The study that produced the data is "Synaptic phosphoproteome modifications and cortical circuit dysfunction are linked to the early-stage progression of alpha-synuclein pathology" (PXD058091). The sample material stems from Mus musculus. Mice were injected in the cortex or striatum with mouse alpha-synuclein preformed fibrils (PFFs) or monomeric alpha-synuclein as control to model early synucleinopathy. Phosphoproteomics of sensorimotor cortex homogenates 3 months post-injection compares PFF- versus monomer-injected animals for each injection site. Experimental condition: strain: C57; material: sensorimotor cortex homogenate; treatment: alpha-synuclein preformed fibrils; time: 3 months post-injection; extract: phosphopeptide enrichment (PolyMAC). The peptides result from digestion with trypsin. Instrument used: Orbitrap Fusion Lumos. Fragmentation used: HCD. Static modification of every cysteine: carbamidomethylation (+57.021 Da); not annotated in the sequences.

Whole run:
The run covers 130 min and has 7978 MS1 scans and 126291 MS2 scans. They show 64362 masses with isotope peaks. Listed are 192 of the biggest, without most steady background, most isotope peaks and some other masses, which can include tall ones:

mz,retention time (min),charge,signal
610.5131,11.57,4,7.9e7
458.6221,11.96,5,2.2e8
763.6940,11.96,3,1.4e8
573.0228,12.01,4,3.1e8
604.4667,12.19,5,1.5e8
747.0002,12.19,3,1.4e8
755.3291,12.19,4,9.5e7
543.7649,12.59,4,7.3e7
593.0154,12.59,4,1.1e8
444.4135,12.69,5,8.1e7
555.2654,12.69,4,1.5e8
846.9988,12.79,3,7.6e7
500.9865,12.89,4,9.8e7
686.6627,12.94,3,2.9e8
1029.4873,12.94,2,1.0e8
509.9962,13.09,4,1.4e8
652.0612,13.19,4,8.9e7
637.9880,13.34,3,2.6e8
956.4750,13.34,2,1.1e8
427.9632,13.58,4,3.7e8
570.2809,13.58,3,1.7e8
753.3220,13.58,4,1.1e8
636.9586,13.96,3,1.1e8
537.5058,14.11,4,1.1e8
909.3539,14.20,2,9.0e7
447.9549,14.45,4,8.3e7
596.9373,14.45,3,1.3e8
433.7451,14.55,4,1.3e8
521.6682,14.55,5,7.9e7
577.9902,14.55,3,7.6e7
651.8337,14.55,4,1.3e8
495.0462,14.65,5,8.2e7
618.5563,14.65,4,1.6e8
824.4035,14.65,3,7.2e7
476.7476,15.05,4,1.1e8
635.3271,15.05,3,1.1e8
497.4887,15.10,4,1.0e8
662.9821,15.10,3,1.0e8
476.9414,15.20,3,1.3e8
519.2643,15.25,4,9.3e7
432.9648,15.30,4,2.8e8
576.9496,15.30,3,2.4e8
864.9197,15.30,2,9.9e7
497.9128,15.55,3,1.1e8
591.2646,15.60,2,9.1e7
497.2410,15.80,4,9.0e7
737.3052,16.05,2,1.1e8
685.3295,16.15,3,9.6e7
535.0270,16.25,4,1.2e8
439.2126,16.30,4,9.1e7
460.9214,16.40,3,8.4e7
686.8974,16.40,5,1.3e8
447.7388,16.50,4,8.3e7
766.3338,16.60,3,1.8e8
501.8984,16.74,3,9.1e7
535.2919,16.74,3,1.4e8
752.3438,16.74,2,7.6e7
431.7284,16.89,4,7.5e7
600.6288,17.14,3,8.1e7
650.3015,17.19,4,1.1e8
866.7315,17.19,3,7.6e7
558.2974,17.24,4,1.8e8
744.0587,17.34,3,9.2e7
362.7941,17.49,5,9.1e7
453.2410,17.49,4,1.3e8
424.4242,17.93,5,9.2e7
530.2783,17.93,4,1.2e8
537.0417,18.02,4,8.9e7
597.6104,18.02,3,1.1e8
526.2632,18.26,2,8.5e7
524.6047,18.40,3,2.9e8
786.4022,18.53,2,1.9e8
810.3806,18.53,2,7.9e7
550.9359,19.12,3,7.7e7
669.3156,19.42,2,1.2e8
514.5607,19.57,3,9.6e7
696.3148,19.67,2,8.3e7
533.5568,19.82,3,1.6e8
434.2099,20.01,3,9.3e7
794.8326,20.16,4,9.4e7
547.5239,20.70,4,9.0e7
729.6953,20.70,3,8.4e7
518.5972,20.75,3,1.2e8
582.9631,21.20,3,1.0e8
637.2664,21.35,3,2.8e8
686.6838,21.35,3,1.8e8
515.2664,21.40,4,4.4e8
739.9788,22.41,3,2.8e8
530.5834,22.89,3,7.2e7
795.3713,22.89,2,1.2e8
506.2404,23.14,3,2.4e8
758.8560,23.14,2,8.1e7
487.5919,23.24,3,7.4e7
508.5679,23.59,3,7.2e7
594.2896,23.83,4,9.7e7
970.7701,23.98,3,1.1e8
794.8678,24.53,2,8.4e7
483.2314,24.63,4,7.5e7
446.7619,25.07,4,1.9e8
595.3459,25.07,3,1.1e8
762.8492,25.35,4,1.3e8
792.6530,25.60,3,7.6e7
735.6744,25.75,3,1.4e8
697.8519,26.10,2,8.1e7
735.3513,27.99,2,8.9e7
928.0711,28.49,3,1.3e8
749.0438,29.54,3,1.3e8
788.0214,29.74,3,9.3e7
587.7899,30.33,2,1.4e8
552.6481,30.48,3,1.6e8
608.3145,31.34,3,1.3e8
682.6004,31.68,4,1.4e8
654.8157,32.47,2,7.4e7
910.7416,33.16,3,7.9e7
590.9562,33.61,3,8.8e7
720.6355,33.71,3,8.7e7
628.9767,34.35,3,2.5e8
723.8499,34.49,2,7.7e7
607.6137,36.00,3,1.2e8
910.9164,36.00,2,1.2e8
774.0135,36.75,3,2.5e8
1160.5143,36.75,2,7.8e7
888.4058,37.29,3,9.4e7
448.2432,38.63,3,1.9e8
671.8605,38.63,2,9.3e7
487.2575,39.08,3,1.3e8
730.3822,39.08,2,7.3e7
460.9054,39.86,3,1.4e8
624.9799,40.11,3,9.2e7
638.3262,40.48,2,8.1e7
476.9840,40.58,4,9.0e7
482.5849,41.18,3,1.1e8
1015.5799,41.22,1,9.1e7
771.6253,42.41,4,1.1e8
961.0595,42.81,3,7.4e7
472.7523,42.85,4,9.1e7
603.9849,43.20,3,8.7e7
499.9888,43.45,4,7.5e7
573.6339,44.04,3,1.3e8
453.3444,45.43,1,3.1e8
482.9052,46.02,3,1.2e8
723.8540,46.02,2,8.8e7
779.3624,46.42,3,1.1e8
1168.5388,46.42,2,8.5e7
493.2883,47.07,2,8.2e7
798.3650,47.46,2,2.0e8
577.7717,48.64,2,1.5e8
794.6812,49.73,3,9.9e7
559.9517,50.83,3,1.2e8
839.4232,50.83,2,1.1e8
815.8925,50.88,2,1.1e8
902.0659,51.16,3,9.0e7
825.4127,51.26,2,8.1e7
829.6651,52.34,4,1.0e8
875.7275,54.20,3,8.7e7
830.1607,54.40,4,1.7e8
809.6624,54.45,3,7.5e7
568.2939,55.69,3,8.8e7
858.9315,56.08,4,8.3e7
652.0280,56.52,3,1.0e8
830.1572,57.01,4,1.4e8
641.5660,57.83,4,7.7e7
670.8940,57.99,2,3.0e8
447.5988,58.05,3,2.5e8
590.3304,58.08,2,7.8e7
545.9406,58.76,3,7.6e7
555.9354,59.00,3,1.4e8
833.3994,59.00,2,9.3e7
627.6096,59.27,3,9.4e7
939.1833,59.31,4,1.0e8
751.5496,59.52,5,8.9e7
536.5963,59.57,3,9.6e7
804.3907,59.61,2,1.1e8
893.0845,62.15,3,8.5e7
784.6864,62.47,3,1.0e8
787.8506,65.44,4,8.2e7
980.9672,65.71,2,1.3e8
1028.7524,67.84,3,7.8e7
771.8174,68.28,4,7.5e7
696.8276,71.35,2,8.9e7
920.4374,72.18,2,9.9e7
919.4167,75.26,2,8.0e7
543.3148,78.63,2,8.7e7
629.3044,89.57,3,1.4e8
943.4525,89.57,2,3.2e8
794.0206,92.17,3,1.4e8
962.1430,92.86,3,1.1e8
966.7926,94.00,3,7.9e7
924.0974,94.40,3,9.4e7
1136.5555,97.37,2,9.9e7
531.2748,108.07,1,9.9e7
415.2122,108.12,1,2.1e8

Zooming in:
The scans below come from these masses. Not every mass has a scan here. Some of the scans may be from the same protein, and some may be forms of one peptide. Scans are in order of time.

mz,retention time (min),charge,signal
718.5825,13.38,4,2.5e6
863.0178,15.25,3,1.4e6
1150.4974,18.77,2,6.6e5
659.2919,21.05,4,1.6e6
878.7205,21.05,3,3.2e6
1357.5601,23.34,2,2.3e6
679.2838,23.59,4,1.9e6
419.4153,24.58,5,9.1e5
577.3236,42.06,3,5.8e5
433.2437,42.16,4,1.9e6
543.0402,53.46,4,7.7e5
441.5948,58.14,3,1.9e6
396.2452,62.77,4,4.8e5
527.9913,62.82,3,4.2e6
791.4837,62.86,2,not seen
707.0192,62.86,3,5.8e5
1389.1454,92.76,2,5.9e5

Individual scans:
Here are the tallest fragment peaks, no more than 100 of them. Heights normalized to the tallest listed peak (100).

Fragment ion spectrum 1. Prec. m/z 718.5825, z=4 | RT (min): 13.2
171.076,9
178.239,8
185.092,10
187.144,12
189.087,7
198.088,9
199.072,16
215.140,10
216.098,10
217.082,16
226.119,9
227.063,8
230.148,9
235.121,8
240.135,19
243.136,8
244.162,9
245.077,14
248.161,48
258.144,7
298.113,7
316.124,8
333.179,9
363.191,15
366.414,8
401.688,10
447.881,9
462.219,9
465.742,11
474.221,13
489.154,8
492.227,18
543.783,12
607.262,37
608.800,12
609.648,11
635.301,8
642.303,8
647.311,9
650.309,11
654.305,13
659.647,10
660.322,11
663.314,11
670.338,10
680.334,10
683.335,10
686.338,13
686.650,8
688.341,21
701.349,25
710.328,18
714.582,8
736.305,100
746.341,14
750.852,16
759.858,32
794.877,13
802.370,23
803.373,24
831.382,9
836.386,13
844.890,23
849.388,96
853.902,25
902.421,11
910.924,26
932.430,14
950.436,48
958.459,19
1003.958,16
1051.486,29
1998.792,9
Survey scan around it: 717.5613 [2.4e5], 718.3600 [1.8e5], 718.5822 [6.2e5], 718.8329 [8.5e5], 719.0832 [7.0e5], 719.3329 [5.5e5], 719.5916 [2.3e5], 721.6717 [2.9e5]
Proposed peptide: RKS[Dehydrated]SSSVQLMESSESTNTTIEDEDTK
Probability: 0.05
Close rivals: RKSS[Dehydrated]SSVQLMESSESTNTTIEDEDTK, 0.05; RKSSS[Dehydrated]SVQLMESSESTNTTIEDEDTK, 0.05; RKSSSS[Dehydrated]VQLMESSESTNTTIEDEDTK, 0.05
Labelled peaks under the best match:
mz,ion
248.16,y_2
363.19,y_3
492.23,y_4
607.26,y_5
736.31,y_6
849.39,y_7
950.44,y_8
1051.49,y_9
543.78,b_10²⁺
759.86,b_14²⁺
803.37,b_15²⁺
853.90,b_16²⁺
910.92,b_17²⁺
230.15,y_2-H2O
474.22,y_4-H2O
831.38,y_7-H2O
932.43,y_8-H2O
686.34,b_13-H2O²⁺
750.85,b_14-H2O²⁺
794.88,b_15-NH3²⁺
844.89,b_16-H2O²⁺
902.42,b_17-NH3²⁺
171.08,int ST-H2O
187.14,int TI-CO
189.09,int ST
198.09,int TN-H2O
199.07,int ES-H2O
215.14,int TI
216.10,int TN
217.08,int ES
243.14,int IE
245.08,int ED

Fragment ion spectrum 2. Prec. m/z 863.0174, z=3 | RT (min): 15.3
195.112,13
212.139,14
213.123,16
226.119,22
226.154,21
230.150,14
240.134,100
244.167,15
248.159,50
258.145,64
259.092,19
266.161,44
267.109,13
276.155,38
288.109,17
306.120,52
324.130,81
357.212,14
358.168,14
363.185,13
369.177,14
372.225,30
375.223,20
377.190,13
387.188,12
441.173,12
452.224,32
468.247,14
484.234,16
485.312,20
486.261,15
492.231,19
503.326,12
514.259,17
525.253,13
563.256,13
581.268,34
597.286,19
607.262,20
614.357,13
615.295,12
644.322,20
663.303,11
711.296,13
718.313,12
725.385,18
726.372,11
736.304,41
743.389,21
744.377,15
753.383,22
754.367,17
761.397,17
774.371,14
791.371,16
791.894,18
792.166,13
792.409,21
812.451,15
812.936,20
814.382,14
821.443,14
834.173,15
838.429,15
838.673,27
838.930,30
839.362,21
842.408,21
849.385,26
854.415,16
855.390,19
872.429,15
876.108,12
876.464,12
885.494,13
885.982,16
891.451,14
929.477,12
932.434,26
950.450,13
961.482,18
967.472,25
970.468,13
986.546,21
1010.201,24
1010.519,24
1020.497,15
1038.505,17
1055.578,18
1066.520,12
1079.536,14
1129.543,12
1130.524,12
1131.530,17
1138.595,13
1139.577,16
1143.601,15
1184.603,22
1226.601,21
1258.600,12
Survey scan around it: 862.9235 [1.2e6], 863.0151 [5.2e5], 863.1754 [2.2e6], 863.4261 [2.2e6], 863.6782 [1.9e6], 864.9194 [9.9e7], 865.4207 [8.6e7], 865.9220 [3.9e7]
Proposed peptide: KNDGVKESSESTNT[Phospho]T[Phospho]IEDEDTK
Probability: 0.20
Close rivals: KNDGVKESSEST[Phospho]NTT[Phospho]IEDEDTK, 0.15; KNDGVKESSEST[Phospho]NT[Phospho]TIEDEDTK, 0.15; KNDGVKESSES[Phospho]TNT[Phospho]TIEDEDTK, 0.05
Labelled peaks under the best match:
mz,ion
248.16,y_2
363.19,y_3
492.23,y_4
607.26,y_5
736.30,y_6
849.39,y_7
358.17,b_3
514.26,b_5
581.27,b_11²⁺
230.15,y_2-H2O
932.43,y_8-H3PO4
226.12,b_2-NH3
753.38,b_7-H2O
754.37,b_7-NH3
377.19,b_7-H2O²⁺
486.26,a_5

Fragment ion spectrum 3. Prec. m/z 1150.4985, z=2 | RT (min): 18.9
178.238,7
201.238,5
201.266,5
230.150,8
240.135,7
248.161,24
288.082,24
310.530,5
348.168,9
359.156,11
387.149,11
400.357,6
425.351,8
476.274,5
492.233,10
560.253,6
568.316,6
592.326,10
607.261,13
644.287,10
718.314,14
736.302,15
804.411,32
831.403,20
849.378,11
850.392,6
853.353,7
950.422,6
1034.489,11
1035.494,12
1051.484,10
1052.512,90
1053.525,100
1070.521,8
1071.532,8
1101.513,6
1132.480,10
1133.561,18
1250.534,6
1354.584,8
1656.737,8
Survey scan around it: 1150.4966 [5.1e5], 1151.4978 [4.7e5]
Proposed peptide: N[Deamidated]DGVKESSESTNTTIEDEDTK
Probability: 0.95
Labelled peaks:
mz,ion
248.16,y_2
492.23,y_4
607.26,y_5
736.30,y_6
849.38,y_7
950.42,y_8
1051.48,y_9
1656.74,y_15
288.08,b_3
387.15,b_4
644.29,b_6
230.15,y_2-H2O
359.16,a_4

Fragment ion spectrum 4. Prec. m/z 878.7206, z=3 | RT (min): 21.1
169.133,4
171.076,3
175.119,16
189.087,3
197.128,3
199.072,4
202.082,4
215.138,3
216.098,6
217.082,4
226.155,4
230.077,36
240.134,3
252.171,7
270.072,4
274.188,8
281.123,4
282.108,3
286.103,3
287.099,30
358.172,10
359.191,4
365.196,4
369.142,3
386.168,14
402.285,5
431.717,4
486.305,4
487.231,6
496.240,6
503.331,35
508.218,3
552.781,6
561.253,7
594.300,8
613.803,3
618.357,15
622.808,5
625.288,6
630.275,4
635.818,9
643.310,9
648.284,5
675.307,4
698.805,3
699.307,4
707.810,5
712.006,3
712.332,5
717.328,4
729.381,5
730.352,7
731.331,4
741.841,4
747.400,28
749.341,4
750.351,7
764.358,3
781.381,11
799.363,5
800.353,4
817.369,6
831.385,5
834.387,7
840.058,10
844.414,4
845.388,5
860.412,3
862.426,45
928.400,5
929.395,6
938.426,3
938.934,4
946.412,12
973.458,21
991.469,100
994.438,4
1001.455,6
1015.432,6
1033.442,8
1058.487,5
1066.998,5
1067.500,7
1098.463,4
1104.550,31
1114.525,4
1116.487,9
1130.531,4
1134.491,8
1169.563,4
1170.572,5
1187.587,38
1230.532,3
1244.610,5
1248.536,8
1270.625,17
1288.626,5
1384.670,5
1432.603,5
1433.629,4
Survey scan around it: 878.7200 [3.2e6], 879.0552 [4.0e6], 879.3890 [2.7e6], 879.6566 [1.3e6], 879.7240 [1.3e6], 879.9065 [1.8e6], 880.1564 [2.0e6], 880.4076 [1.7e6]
Proposed peptide: NDGVKESSESTNTT[Phospho]IEDEDTKVR
Probability: 0.90
Close rivals: NDGVKESSESTNT[Phospho]TIEDEDTKVR, 0.10
Labelled peaks under the best match:
mz,ion
175.12,y_1
274.19,y_2
402.29,y_3
503.33,y_4
252.17,y_4²⁺
618.36,y_5
747.40,y_6
862.43,y_7
431.72,y_7²⁺
991.47,y_8
496.24,y_8²⁺
1104.55,y_9
552.78,y_9²⁺
230.08,b_2
287.10,b_3
386.17,b_4
643.31,b_6
817.37,b_8
946.41,b_9
1033.44,b_10
1134.49,b_11
1248.54,b_12
486.31,y_4-NH3
365.20,y_6-H2O²⁺
844.41,y_7-H2O
973.46,y_8-H2O
487.23,y_8-H2O²⁺
1187.59,y_10-H3PO4
594.30,y_10-H3PO4²⁺
860.41,y_15-H3PO4²⁺
270.07,b_3-NH3
369.14,b_4-NH3
625.29,b_6-H2O
712.33,b_7-H2O
799.36,b_8-H2O
928.40,b_9-H2O
1015.43,b_10-H2O
508.22,b_10-H2O²⁺
1116.49,b_11-H2O
202.08,a_2
358.17,a_4
171.08,int ST-H2O
189.09,int ST
199.07,int ES-H2O
216.10,int TN
217.08,int ES

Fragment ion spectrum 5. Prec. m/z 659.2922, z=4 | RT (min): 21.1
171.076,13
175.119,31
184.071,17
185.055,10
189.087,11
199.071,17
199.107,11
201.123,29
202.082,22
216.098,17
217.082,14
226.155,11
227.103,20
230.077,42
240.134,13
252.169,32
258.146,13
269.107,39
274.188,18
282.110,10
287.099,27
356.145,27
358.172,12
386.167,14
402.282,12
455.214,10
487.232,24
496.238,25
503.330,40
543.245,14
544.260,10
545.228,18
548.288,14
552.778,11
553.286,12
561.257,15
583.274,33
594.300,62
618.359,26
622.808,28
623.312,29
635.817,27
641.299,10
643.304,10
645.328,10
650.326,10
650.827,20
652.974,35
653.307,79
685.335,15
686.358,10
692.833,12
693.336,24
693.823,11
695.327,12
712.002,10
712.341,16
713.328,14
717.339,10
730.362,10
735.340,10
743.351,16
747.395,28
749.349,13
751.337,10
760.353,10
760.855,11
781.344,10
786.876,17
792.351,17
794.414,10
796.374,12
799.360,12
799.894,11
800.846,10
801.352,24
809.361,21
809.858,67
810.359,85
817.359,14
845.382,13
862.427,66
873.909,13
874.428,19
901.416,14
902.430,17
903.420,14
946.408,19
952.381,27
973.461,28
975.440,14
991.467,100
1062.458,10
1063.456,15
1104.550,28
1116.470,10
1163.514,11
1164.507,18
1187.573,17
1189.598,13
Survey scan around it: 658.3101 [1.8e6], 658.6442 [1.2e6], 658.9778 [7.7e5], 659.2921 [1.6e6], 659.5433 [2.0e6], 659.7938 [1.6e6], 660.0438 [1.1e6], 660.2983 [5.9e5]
The same neutral mass as scan 4, at another charge and at about the same time. Shared peaks include that scan's y_4²⁺, y_5, y_6, y_7, y_8, y_8²⁺, y_9 and y_9²⁺.
Proposed peptide: NDGVKESSESTNTT[Phospho]IEDEDTKVR
Probability: 0.60
Close rivals: NDGVKESSESTNT[Phospho]TIEDEDTKVR, 0.20; NDGVKESSEST[Phospho]NTTIEDEDTKVR, 0.10; NDGVKESSES[Phospho]TNTTIEDEDTKVR, 0.05
Labelled peaks under the best match:
mz,ion
175.12,y_1
274.19,y_2
402.28,y_3
503.33,y_4
252.17,y_4²⁺
618.36,y_5
747.40,y_6
862.43,y_7
991.47,y_8
496.24,y_8²⁺
1104.55,y_9
552.78,y_9²⁺
801.35,y_13²⁺
230.08,b_2
287.10,b_3
386.17,b_4
643.30,b_6
946.41,b_9
973.46,y_8-H2O
487.23,y_8-H2O²⁺
594.30,y_10-H3PO4²⁺
792.35,y_13-H2O²⁺
799.36,b_8-H2O
1116.47,b_11-H2O
202.08,a_2
358.17,a_4

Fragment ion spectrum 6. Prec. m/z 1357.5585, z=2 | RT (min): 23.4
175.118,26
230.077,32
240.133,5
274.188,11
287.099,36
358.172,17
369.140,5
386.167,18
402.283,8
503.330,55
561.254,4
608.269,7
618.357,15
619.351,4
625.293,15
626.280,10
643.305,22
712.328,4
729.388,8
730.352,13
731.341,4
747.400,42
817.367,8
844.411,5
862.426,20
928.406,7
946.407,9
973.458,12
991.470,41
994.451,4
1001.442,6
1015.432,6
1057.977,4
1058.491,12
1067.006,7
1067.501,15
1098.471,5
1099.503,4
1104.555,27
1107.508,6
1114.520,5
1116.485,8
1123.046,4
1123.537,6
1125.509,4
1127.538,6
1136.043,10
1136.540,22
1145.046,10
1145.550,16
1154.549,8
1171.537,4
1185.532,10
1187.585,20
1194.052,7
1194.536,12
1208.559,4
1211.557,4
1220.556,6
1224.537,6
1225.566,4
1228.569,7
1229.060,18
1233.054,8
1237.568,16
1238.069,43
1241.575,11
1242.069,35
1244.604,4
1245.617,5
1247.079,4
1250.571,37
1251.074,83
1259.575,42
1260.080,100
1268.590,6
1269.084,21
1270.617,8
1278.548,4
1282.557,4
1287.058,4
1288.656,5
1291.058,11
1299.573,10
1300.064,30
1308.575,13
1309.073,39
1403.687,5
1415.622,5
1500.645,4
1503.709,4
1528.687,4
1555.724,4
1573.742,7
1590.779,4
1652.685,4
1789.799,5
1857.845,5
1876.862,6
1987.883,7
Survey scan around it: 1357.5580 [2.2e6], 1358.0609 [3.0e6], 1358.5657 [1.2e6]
Compared with scan 4, the neutral mass is about 79.96 Da heavier. Shared peaks include scan 4's y_2, y_3, y_4, y_5, y_6, y_7, y_8 and y_9.
Proposed peptide: NDGVKESSES[Phospho]TNTT[Phospho]IEDEDTKVR
Probability: 0.75
Close rivals: NDGVKESSES[Phospho]TNT[Phospho]TIEDEDTKVR, 0.10; NDGVKESSEST[Phospho]NTT[Phospho]IEDEDTKVR, 0.10
Labelled peaks under the best match:
mz,ion
175.12,y_1
274.19,y_2
402.28,y_3
503.33,y_4
618.36,y_5
747.40,y_6
862.43,y_7
991.47,y_8
1104.56,y_9
1500.65,y_12
230.08,b_2
287.10,b_3
386.17,b_4
643.31,b_6
817.37,b_8
946.41,b_9
729.39,y_6-H2O
844.41,y_7-H2O
973.46,y_8-H2O
1187.59,y_10-H3PO4
369.14,b_4-NH3
625.29,b_6-H2O
626.28,b_6-NH3
712.33,b_7-H2O
928.41,b_9-H2O
1015.43,b_10-H3PO4
1116.49,b_11-H3PO4
358.17,a_4
1308.58,prec-H3PO4²⁺
1309.07,prec-H3PO4²⁺ isotope

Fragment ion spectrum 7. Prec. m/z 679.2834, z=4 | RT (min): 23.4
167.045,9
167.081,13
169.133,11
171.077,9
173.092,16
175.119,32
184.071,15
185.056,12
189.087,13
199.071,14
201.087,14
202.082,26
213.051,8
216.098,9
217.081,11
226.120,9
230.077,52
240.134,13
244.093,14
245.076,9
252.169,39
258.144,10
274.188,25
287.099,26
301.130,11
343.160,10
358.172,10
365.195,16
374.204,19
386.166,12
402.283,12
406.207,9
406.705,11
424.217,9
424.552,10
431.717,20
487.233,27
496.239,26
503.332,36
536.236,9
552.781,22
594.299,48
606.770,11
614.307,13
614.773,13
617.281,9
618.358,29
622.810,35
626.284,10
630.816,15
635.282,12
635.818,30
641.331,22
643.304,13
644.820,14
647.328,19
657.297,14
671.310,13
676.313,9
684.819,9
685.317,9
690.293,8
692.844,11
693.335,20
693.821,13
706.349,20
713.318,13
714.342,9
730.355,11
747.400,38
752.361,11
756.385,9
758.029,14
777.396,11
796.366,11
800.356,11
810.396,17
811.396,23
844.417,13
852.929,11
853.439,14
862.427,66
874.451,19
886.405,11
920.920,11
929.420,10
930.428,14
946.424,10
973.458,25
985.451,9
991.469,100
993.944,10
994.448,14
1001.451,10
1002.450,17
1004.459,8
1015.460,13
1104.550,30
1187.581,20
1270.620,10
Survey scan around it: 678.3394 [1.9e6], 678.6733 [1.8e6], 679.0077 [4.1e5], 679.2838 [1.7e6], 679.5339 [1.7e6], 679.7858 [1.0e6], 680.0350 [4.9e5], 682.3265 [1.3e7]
Proposed peptide: NDGVKESSES[Phospho]TNTT[Phospho]IEDEDTKVR
Probability: 0.50
Close rivals: NDGVKESS[Phospho]ESTNTT[Phospho]IEDEDTKVR, 0.10; NDGVKESSES[Phospho]TNT[Phospho]TIEDEDTKVR, 0.10; NDGVKESSEST[Phospho]NTT[Phospho]IEDEDTKVR, 0.10
Labelled peaks under the best match:
mz,ion
175.12,y_1
274.19,y_2
402.28,y_3
503.33,y_4
252.17,y_4²⁺
618.36,y_5
747.40,y_6
374.20,y_6²⁺
862.43,y_7
431.72,y_7²⁺
991.47,y_8
496.24,y_8²⁺
1104.55,y_9
552.78,y_9²⁺
230.08,b_2
287.10,b_3
386.17,b_4
643.30,b_6
365.20,y_6-H2O²⁺
844.42,y_7-H2O
973.46,y_8-H2O
487.23,y_8-H2O²⁺
1187.58,y_10-H3PO4
594.30,y_10-H3PO4²⁺
644.82,y_11-H3PO4²⁺
213.05,b_2-NH3
626.28,b_6-NH3
202.08,a_2
358.17,a_4
189.09,int ES-CO
199.07,int ES-H2O
216.10,int TN
217.08,int ES
240.13,int KE-H2O
245.08,int ED
258.14,int KE

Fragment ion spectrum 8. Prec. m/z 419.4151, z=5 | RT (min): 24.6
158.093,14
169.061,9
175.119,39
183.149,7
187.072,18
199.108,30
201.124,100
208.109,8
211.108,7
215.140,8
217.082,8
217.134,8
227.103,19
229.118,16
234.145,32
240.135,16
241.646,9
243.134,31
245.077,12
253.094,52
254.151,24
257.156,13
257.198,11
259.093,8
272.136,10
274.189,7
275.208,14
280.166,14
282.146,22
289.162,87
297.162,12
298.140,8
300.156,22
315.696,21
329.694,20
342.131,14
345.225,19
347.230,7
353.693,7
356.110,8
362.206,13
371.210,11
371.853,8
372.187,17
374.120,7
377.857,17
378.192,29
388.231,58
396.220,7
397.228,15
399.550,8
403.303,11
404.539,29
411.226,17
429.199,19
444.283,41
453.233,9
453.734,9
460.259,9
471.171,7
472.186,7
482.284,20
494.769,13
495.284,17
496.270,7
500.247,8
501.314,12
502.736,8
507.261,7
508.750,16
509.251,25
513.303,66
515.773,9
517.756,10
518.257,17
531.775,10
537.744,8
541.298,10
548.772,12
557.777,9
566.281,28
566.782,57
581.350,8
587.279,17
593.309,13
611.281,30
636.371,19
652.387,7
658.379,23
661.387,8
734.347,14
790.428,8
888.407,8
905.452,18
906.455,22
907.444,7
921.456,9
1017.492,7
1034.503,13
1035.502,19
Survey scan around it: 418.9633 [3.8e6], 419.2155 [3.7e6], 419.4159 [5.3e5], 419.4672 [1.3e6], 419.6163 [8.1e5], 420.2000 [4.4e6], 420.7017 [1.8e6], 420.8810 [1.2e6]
Proposed peptide: PIRPGHYPASS[Phospho]PTAVHAVR
Probability: 0.55
Close rivals: PIRPGHYPASSPT[Phospho]AVHAVR, 0.35
Labelled peaks under the best match:
mz,ion
175.12,y_1
274.19,y_2
345.23,y_3
482.28,y_4
241.65,y_4²⁺
581.35,y_5
652.39,y_6
1017.49,y_9
509.25,y_9²⁺
658.38,b_6
329.69,b_6²⁺
411.23,b_7²⁺
158.09,y_1-NH3
460.26,y_9-H3PO4²⁺
500.25,y_9-H2O²⁺
183.15,a_2

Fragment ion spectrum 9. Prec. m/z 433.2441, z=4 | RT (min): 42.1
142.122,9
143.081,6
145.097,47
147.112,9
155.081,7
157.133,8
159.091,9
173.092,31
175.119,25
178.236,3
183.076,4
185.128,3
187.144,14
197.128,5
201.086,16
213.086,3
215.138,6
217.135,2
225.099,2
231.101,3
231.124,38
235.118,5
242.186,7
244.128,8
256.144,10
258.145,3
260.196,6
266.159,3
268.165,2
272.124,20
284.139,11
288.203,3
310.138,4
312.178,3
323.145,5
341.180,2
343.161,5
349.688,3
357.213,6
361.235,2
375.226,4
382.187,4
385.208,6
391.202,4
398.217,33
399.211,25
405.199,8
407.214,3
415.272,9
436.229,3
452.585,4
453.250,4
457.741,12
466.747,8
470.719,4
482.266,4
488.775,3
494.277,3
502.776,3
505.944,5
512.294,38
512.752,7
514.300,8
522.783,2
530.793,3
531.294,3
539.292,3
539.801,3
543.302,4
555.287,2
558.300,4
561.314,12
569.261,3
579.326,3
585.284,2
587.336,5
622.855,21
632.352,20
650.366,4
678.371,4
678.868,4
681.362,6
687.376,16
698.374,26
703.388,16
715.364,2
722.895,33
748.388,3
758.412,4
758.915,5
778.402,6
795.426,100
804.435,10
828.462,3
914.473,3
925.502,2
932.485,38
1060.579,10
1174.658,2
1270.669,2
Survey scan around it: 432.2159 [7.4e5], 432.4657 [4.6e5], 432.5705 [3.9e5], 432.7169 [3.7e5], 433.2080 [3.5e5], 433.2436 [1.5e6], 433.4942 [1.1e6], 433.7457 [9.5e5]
Proposed peptide: ITAAEALKHPWISHR
Probability: 0.99
Labelled peaks:
mz,ion
175.12,y_1
312.18,y_2
399.21,y_3
512.29,y_4
698.37,y_5
349.69,y_5²⁺
795.43,y_6
398.22,y_6²⁺
932.49,y_7
466.75,y_7²⁺
1060.58,y_8
530.79,y_8²⁺
587.34,y_9²⁺
622.86,y_10²⁺
687.38,y_11²⁺
722.90,y_12²⁺
482.27,y_12³⁺
758.41,y_13²⁺
505.94,y_13³⁺
215.14,b_2
357.21,b_4
382.19,y_3-NH3
341.18,y_5-NH3²⁺
778.40,y_6-NH3
914.47,y_7-H2O
457.74,y_7-H2O²⁺
678.37,y_11-H2O²⁺
678.87,y_11-NH3²⁺
197.13,b_2-H2O
268.17,b_3-H2O
187.14,a_2
143.08,int AA
145.10,int TA-CO
155.08,int TA-H2O
157.13,int AL-CO
173.09,int TA
183.08,int AE-H2O
185.13,int AL
201.09,int AE
225.10,int SH
235.12,int HP
242.19,int LK
244.13,int TAA
256.14,int PW-CO
266.16,int KH
272.12,int AAE
284.14,int PW
343.16,int AAEA
385.21,int AEAL
159.09,immonium W
531.29,y_8²⁺ isotope
758.92,y_13²⁺ isotope

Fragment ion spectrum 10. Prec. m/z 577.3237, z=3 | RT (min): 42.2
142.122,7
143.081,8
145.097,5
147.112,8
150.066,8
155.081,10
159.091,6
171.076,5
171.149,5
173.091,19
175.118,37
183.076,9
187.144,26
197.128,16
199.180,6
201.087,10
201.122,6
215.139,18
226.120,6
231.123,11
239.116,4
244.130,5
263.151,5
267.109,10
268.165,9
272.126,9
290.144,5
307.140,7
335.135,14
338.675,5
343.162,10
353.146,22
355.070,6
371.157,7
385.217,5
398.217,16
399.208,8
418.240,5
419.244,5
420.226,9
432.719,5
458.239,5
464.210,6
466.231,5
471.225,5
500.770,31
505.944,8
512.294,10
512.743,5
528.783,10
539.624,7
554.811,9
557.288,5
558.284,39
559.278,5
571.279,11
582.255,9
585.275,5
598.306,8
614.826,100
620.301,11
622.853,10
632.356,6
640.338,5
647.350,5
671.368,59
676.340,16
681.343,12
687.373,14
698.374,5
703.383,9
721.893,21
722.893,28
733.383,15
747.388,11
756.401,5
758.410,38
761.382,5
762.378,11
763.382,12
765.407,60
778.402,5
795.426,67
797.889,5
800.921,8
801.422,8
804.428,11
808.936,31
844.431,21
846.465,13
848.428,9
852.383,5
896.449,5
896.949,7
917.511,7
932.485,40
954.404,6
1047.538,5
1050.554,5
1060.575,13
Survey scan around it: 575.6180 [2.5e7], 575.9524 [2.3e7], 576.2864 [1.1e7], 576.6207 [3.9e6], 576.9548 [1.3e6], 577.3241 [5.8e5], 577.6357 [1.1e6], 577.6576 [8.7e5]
The same neutral mass as scan 9, in a different charge state and at about the same time. The peaks in common include that scan's y_6²⁺, y_7, y_8, y_10²⁺, y_11²⁺, y_12²⁺, y_13²⁺ and y_13³⁺.
Proposed peptide: ITAAEALKHPWISHR
Probability: 0.99
Labelled peaks:
mz,ion
175.12,y_1
399.21,y_3
512.29,y_4
698.37,y_5
795.43,y_6
398.22,y_6²⁺
932.49,y_7
1060.58,y_8
622.85,y_10²⁺
687.37,y_11²⁺
722.89,y_12²⁺
758.41,y_13²⁺
505.94,y_13³⁺
808.94,y_14²⁺
539.62,y_14³⁺
215.14,b_2
557.29,b_6
681.34,y_5-NH3
778.40,y_6-NH3
197.13,b_2-H2O
268.17,b_3-H2O
917.51,b_9-H2O
187.14,a_2
226.12,int TAA-H2O
244.13,int TAA
343.16,int AAEA
159.09,immonium W

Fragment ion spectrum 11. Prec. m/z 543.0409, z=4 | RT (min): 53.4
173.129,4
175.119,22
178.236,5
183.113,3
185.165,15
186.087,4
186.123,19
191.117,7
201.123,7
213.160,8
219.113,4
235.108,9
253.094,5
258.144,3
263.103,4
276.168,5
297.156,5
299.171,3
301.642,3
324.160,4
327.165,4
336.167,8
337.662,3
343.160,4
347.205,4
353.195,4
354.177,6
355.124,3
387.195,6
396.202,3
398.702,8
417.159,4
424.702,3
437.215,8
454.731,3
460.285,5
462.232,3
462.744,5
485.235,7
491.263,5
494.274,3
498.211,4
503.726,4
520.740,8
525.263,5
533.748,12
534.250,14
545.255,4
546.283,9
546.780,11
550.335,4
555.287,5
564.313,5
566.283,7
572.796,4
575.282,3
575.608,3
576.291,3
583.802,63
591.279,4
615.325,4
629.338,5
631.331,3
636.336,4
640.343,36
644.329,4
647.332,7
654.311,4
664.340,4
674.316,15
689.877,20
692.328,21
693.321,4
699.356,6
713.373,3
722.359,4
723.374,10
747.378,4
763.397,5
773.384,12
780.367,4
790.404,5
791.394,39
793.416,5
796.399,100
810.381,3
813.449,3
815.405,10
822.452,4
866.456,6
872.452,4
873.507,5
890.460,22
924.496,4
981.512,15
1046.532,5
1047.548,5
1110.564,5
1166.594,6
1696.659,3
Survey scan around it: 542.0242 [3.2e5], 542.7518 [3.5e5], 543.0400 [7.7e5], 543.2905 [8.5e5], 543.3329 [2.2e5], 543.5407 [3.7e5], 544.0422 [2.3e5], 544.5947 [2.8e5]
Proposed peptide: FKGEETVVIGQGKPYVFDR
Probability: 0.99
Labelled peaks:
mz,ion
175.12,y_1
437.22,y_3
219.11,y_3²⁺
699.36,y_5
796.40,y_6
398.70,y_6²⁺
924.50,y_7
462.74,y_7²⁺
981.51,y_8
491.26,y_8²⁺
555.29,y_9²⁺
1166.59,y_10
583.80,y_10²⁺
640.34,y_11²⁺
689.88,y_12²⁺
276.17,b_2
462.23,b_4
591.28,b_5
692.33,b_6
791.39,b_7
396.20,b_7²⁺
890.46,b_8
546.28,y_9-H2O²⁺
546.78,y_9-NH3²⁺
575.28,y_10-NH3²⁺
631.33,y_11-H2O²⁺
674.32,b_6-H2O
337.66,b_6-H2O²⁺
773.38,b_7-H2O
387.20,b_7-H2O²⁺
872.45,b_8-H2O
763.40,a_7
173.13,int TV-CO
183.11,int TV-H2O
185.17,int VI-CO
186.09,int GQ
186.12,int KG
201.12,int TV
213.16,int VI
235.11,int FD-CO
263.10,int FD
299.17,int IGQ
417.16,int GEET

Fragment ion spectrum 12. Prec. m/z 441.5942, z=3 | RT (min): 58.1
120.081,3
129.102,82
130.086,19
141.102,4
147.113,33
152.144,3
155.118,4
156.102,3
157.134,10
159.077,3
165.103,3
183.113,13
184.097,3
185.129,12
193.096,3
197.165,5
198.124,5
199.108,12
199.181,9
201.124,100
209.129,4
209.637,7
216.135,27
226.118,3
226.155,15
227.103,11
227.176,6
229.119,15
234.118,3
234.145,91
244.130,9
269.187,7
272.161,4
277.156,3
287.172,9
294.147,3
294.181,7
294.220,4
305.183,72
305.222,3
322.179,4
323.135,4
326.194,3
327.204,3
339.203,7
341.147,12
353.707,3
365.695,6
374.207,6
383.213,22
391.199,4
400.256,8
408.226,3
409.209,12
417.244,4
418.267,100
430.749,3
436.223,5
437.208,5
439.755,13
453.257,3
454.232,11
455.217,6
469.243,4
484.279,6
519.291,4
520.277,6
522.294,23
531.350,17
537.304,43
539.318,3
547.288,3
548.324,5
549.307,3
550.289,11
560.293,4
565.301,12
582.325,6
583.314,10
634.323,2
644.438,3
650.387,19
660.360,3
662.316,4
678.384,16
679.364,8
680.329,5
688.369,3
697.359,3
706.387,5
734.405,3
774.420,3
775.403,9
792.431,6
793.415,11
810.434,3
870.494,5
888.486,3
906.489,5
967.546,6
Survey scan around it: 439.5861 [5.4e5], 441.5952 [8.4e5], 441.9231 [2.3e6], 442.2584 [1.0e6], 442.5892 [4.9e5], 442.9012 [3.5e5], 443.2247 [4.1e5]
Proposed peptide: D[Dehydrated]LKPENLLLASK
Probability: 0.75
Close rivals: DLKPE[Dehydrated]NLLLASK, 0.10
Labelled peaks under the best match:
mz,ion
147.11,y_1
234.15,y_2
305.18,y_3
418.27,y_4
209.64,y_4²⁺
531.35,y_5
644.44,y_6
339.20,b_3
565.30,b_5
792.43,b_7
453.26,b_8²⁺
129.10,y_1-H2O
130.09,y_1-NH3
216.14,y_2-H2O
287.17,y_3-H2O
400.26,y_4-H2O
201.12,y_4-NH3²⁺
870.49,y_8-NH3
967.55,y_9-NH3
484.28,y_9-NH3²⁺
548.32,y_10-NH3²⁺
193.10,b_2-H2O
322.18,b_3-NH3
547.29,b_5-H2O
662.32,b_6-NH3
774.42,b_7-H2O
775.40,b_7-NH3
888.49,b_8-NH3
183.11,a_2
537.30,a_5
157.13,int LA-CO
159.08,int AS
185.13,int LA
199.11,int PE-CO
199.18,int LL-CO
226.16,int KP
227.10,int PE
227.18,int LL
272.16,int LAS
323.14,int PEN-H2O
341.15,int PEN
454.23,int PENL
469.24,int KPEN

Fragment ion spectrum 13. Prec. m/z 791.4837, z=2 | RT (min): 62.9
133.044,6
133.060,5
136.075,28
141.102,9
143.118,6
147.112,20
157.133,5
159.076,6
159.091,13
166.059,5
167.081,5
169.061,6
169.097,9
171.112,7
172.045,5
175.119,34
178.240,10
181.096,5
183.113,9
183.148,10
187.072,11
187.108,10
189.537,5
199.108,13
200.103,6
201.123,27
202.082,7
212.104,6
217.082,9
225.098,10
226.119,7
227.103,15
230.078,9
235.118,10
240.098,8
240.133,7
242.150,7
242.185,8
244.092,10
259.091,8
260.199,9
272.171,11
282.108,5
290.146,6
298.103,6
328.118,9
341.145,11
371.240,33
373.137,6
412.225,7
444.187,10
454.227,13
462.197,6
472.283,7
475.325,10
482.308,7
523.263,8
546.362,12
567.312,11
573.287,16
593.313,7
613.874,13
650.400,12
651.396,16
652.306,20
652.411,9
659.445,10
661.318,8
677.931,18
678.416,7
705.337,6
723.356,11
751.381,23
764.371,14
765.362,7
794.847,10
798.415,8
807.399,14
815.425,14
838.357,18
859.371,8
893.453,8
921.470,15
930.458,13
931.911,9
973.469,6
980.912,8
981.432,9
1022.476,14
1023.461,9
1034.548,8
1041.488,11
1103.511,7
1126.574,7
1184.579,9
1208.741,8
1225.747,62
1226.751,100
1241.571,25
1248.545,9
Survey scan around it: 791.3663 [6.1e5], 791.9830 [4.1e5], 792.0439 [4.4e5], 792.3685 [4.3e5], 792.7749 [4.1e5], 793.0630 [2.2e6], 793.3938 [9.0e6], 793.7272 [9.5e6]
Proposed peptide: DLKPENLLLASKLK
Probability: 0.90
Labelled peaks:
mz,ion
147.11,y_1
260.20,y_2
475.33,y_4
546.36,y_5
659.45,y_6
1225.75,y_11
242.19,y_2-H2O
1208.74,y_11-NH3
201.12,a_2

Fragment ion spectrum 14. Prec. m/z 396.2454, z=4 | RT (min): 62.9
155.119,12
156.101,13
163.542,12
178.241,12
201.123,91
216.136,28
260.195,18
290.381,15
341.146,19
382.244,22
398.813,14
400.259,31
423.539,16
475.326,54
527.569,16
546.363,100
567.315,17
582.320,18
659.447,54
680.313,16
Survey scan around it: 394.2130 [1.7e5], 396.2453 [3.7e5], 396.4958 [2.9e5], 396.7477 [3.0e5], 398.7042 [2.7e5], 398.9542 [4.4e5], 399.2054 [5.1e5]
Same neutral mass as scan 13, at another charge and at about the same time. The peaks in common include that scan's y_2, y_4, y_5 and y_6.
Proposed peptide: DLKPENLLLASKLK
Probability: 0.90
Labelled peaks:
mz,ion
260.20,y_2
475.33,y_4
546.36,y_5
659.45,y_6
680.31,b_6-NH3
201.12,a_2
216.14,int SK
341.15,int PEN
400.26,int LASK
567.32,int PENLL

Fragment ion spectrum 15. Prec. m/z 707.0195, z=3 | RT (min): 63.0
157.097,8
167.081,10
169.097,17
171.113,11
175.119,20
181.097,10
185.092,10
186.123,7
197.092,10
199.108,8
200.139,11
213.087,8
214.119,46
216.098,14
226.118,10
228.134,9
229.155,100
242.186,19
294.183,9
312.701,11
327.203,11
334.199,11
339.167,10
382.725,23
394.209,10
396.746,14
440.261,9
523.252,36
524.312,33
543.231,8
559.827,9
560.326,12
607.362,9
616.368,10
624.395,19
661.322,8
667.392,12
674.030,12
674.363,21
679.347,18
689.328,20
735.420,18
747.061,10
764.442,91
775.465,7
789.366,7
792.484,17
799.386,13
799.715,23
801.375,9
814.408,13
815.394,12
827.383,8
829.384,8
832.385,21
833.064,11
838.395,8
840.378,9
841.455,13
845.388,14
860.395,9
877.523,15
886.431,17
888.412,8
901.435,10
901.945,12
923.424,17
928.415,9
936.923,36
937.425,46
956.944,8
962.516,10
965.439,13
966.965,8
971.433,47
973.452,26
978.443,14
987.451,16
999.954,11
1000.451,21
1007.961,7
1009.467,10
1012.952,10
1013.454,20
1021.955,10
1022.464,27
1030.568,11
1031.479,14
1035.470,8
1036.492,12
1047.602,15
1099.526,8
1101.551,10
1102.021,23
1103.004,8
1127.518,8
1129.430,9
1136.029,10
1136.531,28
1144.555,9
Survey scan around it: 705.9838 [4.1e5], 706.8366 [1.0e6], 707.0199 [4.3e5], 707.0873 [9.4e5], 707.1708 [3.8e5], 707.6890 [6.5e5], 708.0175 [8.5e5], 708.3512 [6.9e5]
Proposed peptide: KDSLGSDSST[Phospho]AIIPHELIR
Probability: 0.30
Close rivals: KDSLGSDSS[Phospho]TAIIPHELIR, 0.30; KDSLGS[Phospho]DSSTAIIPHELIR, 0.15; KDSLGSDS[Phospho]STAIIPHELIR, 0.10
Labelled peaks under the best match:
mz,ion
175.12,y_1
667.39,y_5
334.20,y_5²⁺
764.44,y_6
382.73,y_6²⁺
877.52,y_7
838.40,y_15²⁺
1129.43,b_11
616.37,y_11-H3PO4²⁺
801.38,y_14-NH3²⁺
886.43,y_16-NH3²⁺
987.45,y_18-NH3²⁺
226.12,b_2-H2O
1031.48,b_11-H3PO4
1144.56,b_12-H3PO4
674.36,prec-H3PO4³⁺

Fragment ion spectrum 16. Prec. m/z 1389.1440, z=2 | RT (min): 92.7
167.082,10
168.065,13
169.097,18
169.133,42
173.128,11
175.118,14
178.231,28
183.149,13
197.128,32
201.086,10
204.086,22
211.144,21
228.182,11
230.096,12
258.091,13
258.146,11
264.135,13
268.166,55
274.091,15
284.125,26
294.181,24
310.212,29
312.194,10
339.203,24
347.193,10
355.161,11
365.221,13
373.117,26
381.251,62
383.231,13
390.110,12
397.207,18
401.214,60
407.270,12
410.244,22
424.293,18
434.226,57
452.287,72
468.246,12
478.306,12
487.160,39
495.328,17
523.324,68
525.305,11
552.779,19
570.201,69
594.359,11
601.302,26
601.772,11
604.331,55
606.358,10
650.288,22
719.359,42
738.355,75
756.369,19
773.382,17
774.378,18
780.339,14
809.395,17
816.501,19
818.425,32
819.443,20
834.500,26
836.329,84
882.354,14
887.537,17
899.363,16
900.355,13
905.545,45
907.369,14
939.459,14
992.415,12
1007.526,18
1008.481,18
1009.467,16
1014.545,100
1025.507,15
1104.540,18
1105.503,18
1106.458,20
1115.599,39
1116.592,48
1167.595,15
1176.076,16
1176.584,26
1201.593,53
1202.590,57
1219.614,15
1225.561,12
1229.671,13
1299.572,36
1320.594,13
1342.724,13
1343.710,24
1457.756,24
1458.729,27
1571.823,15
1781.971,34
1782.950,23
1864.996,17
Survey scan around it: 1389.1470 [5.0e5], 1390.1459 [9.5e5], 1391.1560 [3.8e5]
Proposed peptide: S[Phospho]LEPCDNTPIIDNITPVVDGISAEK
Probability: 0.70
Close rivals: SLEPCDNT[Phospho]PIIDNITPVVDGISAEK, 0.20
Labelled peaks under the best match:
mz,ion
347.19,y_3
434.23,y_4
604.33,y_6
719.36,y_7
818.43,y_8
1014.55,y_10
1115.60,y_11
1342.72,y_13
1457.76,y_14
258.15,y_2-H2O
1865.00,y_18-NH3
1176.08,y_22-NH3²⁺
899.36,b_8-H3PO4
1176.58,y_22-NH3²⁺ isotope

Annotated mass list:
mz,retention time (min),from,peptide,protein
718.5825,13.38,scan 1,RKS[Dehydrated]SSSVQLMESSESTNTTIEDEDTK (only a guess),"a variant or close relative of Camk2a, if the peptide is right"
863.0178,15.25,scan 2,KNDGVKESSESTNT[Phospho]T[Phospho]IEDEDTK (only a guess),"Camk2a, if the peptide is right"
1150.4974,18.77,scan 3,N[Deamidated]DGVKESSESTNTTIEDEDTK,Camk2a
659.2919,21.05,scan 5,NDGVKESSESTNTT[Phospho]IEDEDTKVR (site uncertain),Camk2a
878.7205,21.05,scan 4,NDGVKESSESTNTT[Phospho]IEDEDTKVR (site uncertain),Camk2a
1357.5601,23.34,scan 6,NDGVKESSES[Phospho]TNTT[Phospho]IEDEDTKVR (site uncertain),Camk2a
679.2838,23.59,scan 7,NDGVKESSES[Phospho]TNTT[Phospho]IEDEDTKVR (only a guess),"Camk2a, if the peptide is right"
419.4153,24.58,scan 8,PIRPGHYPASS[Phospho]PTAVHAVR (site uncertain),Kif5c
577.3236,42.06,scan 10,ITAAEALKHPWISHR,Camk2a
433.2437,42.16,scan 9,ITAAEALKHPWISHR,Camk2a
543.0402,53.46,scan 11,FKGEETVVIGQGKPYVFDR,Kif5c
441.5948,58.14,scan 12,D[Dehydrated]LKPENLLLASK (site uncertain),Camk2a (or a close relative)
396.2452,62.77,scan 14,DLKPENLLLASKLK,Camk2a
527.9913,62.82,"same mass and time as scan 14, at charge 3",DLKPENLLLASKLK,Camk2a
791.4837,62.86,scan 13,DLKPENLLLASKLK,Camk2a
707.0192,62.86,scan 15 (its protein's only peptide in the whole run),KDSLGSDSST[Phospho]AIIPHELIR (only a guess),"Sufu, if the peptide is right (rests on one peptide)"
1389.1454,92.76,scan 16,S[Phospho]LEPCDNTPIIDNITPVVDGISAEK (site uncertain),Kif5c

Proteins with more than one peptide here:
- Scans 3, 4, 5, 6, 9, 10, 12, 13 and 14: 5 peptides of Calcium/calmodulin-dependent protein kinase type II subunit alpha (Camk2a, P11798). These scans cover residues 135-148, 260-274 and 324-346 of its 478 residues. 1 of the peptides could also come from a close relative. Scans 1, 2 and 7 may belong here too.
- Scans 8, 11 and 16: 3 peptides of Kinesin heavy chain isoform 5C (Kif5c, P28738). These scans cover residues 33-51, 389-413 and 924-942 of its 956 residues.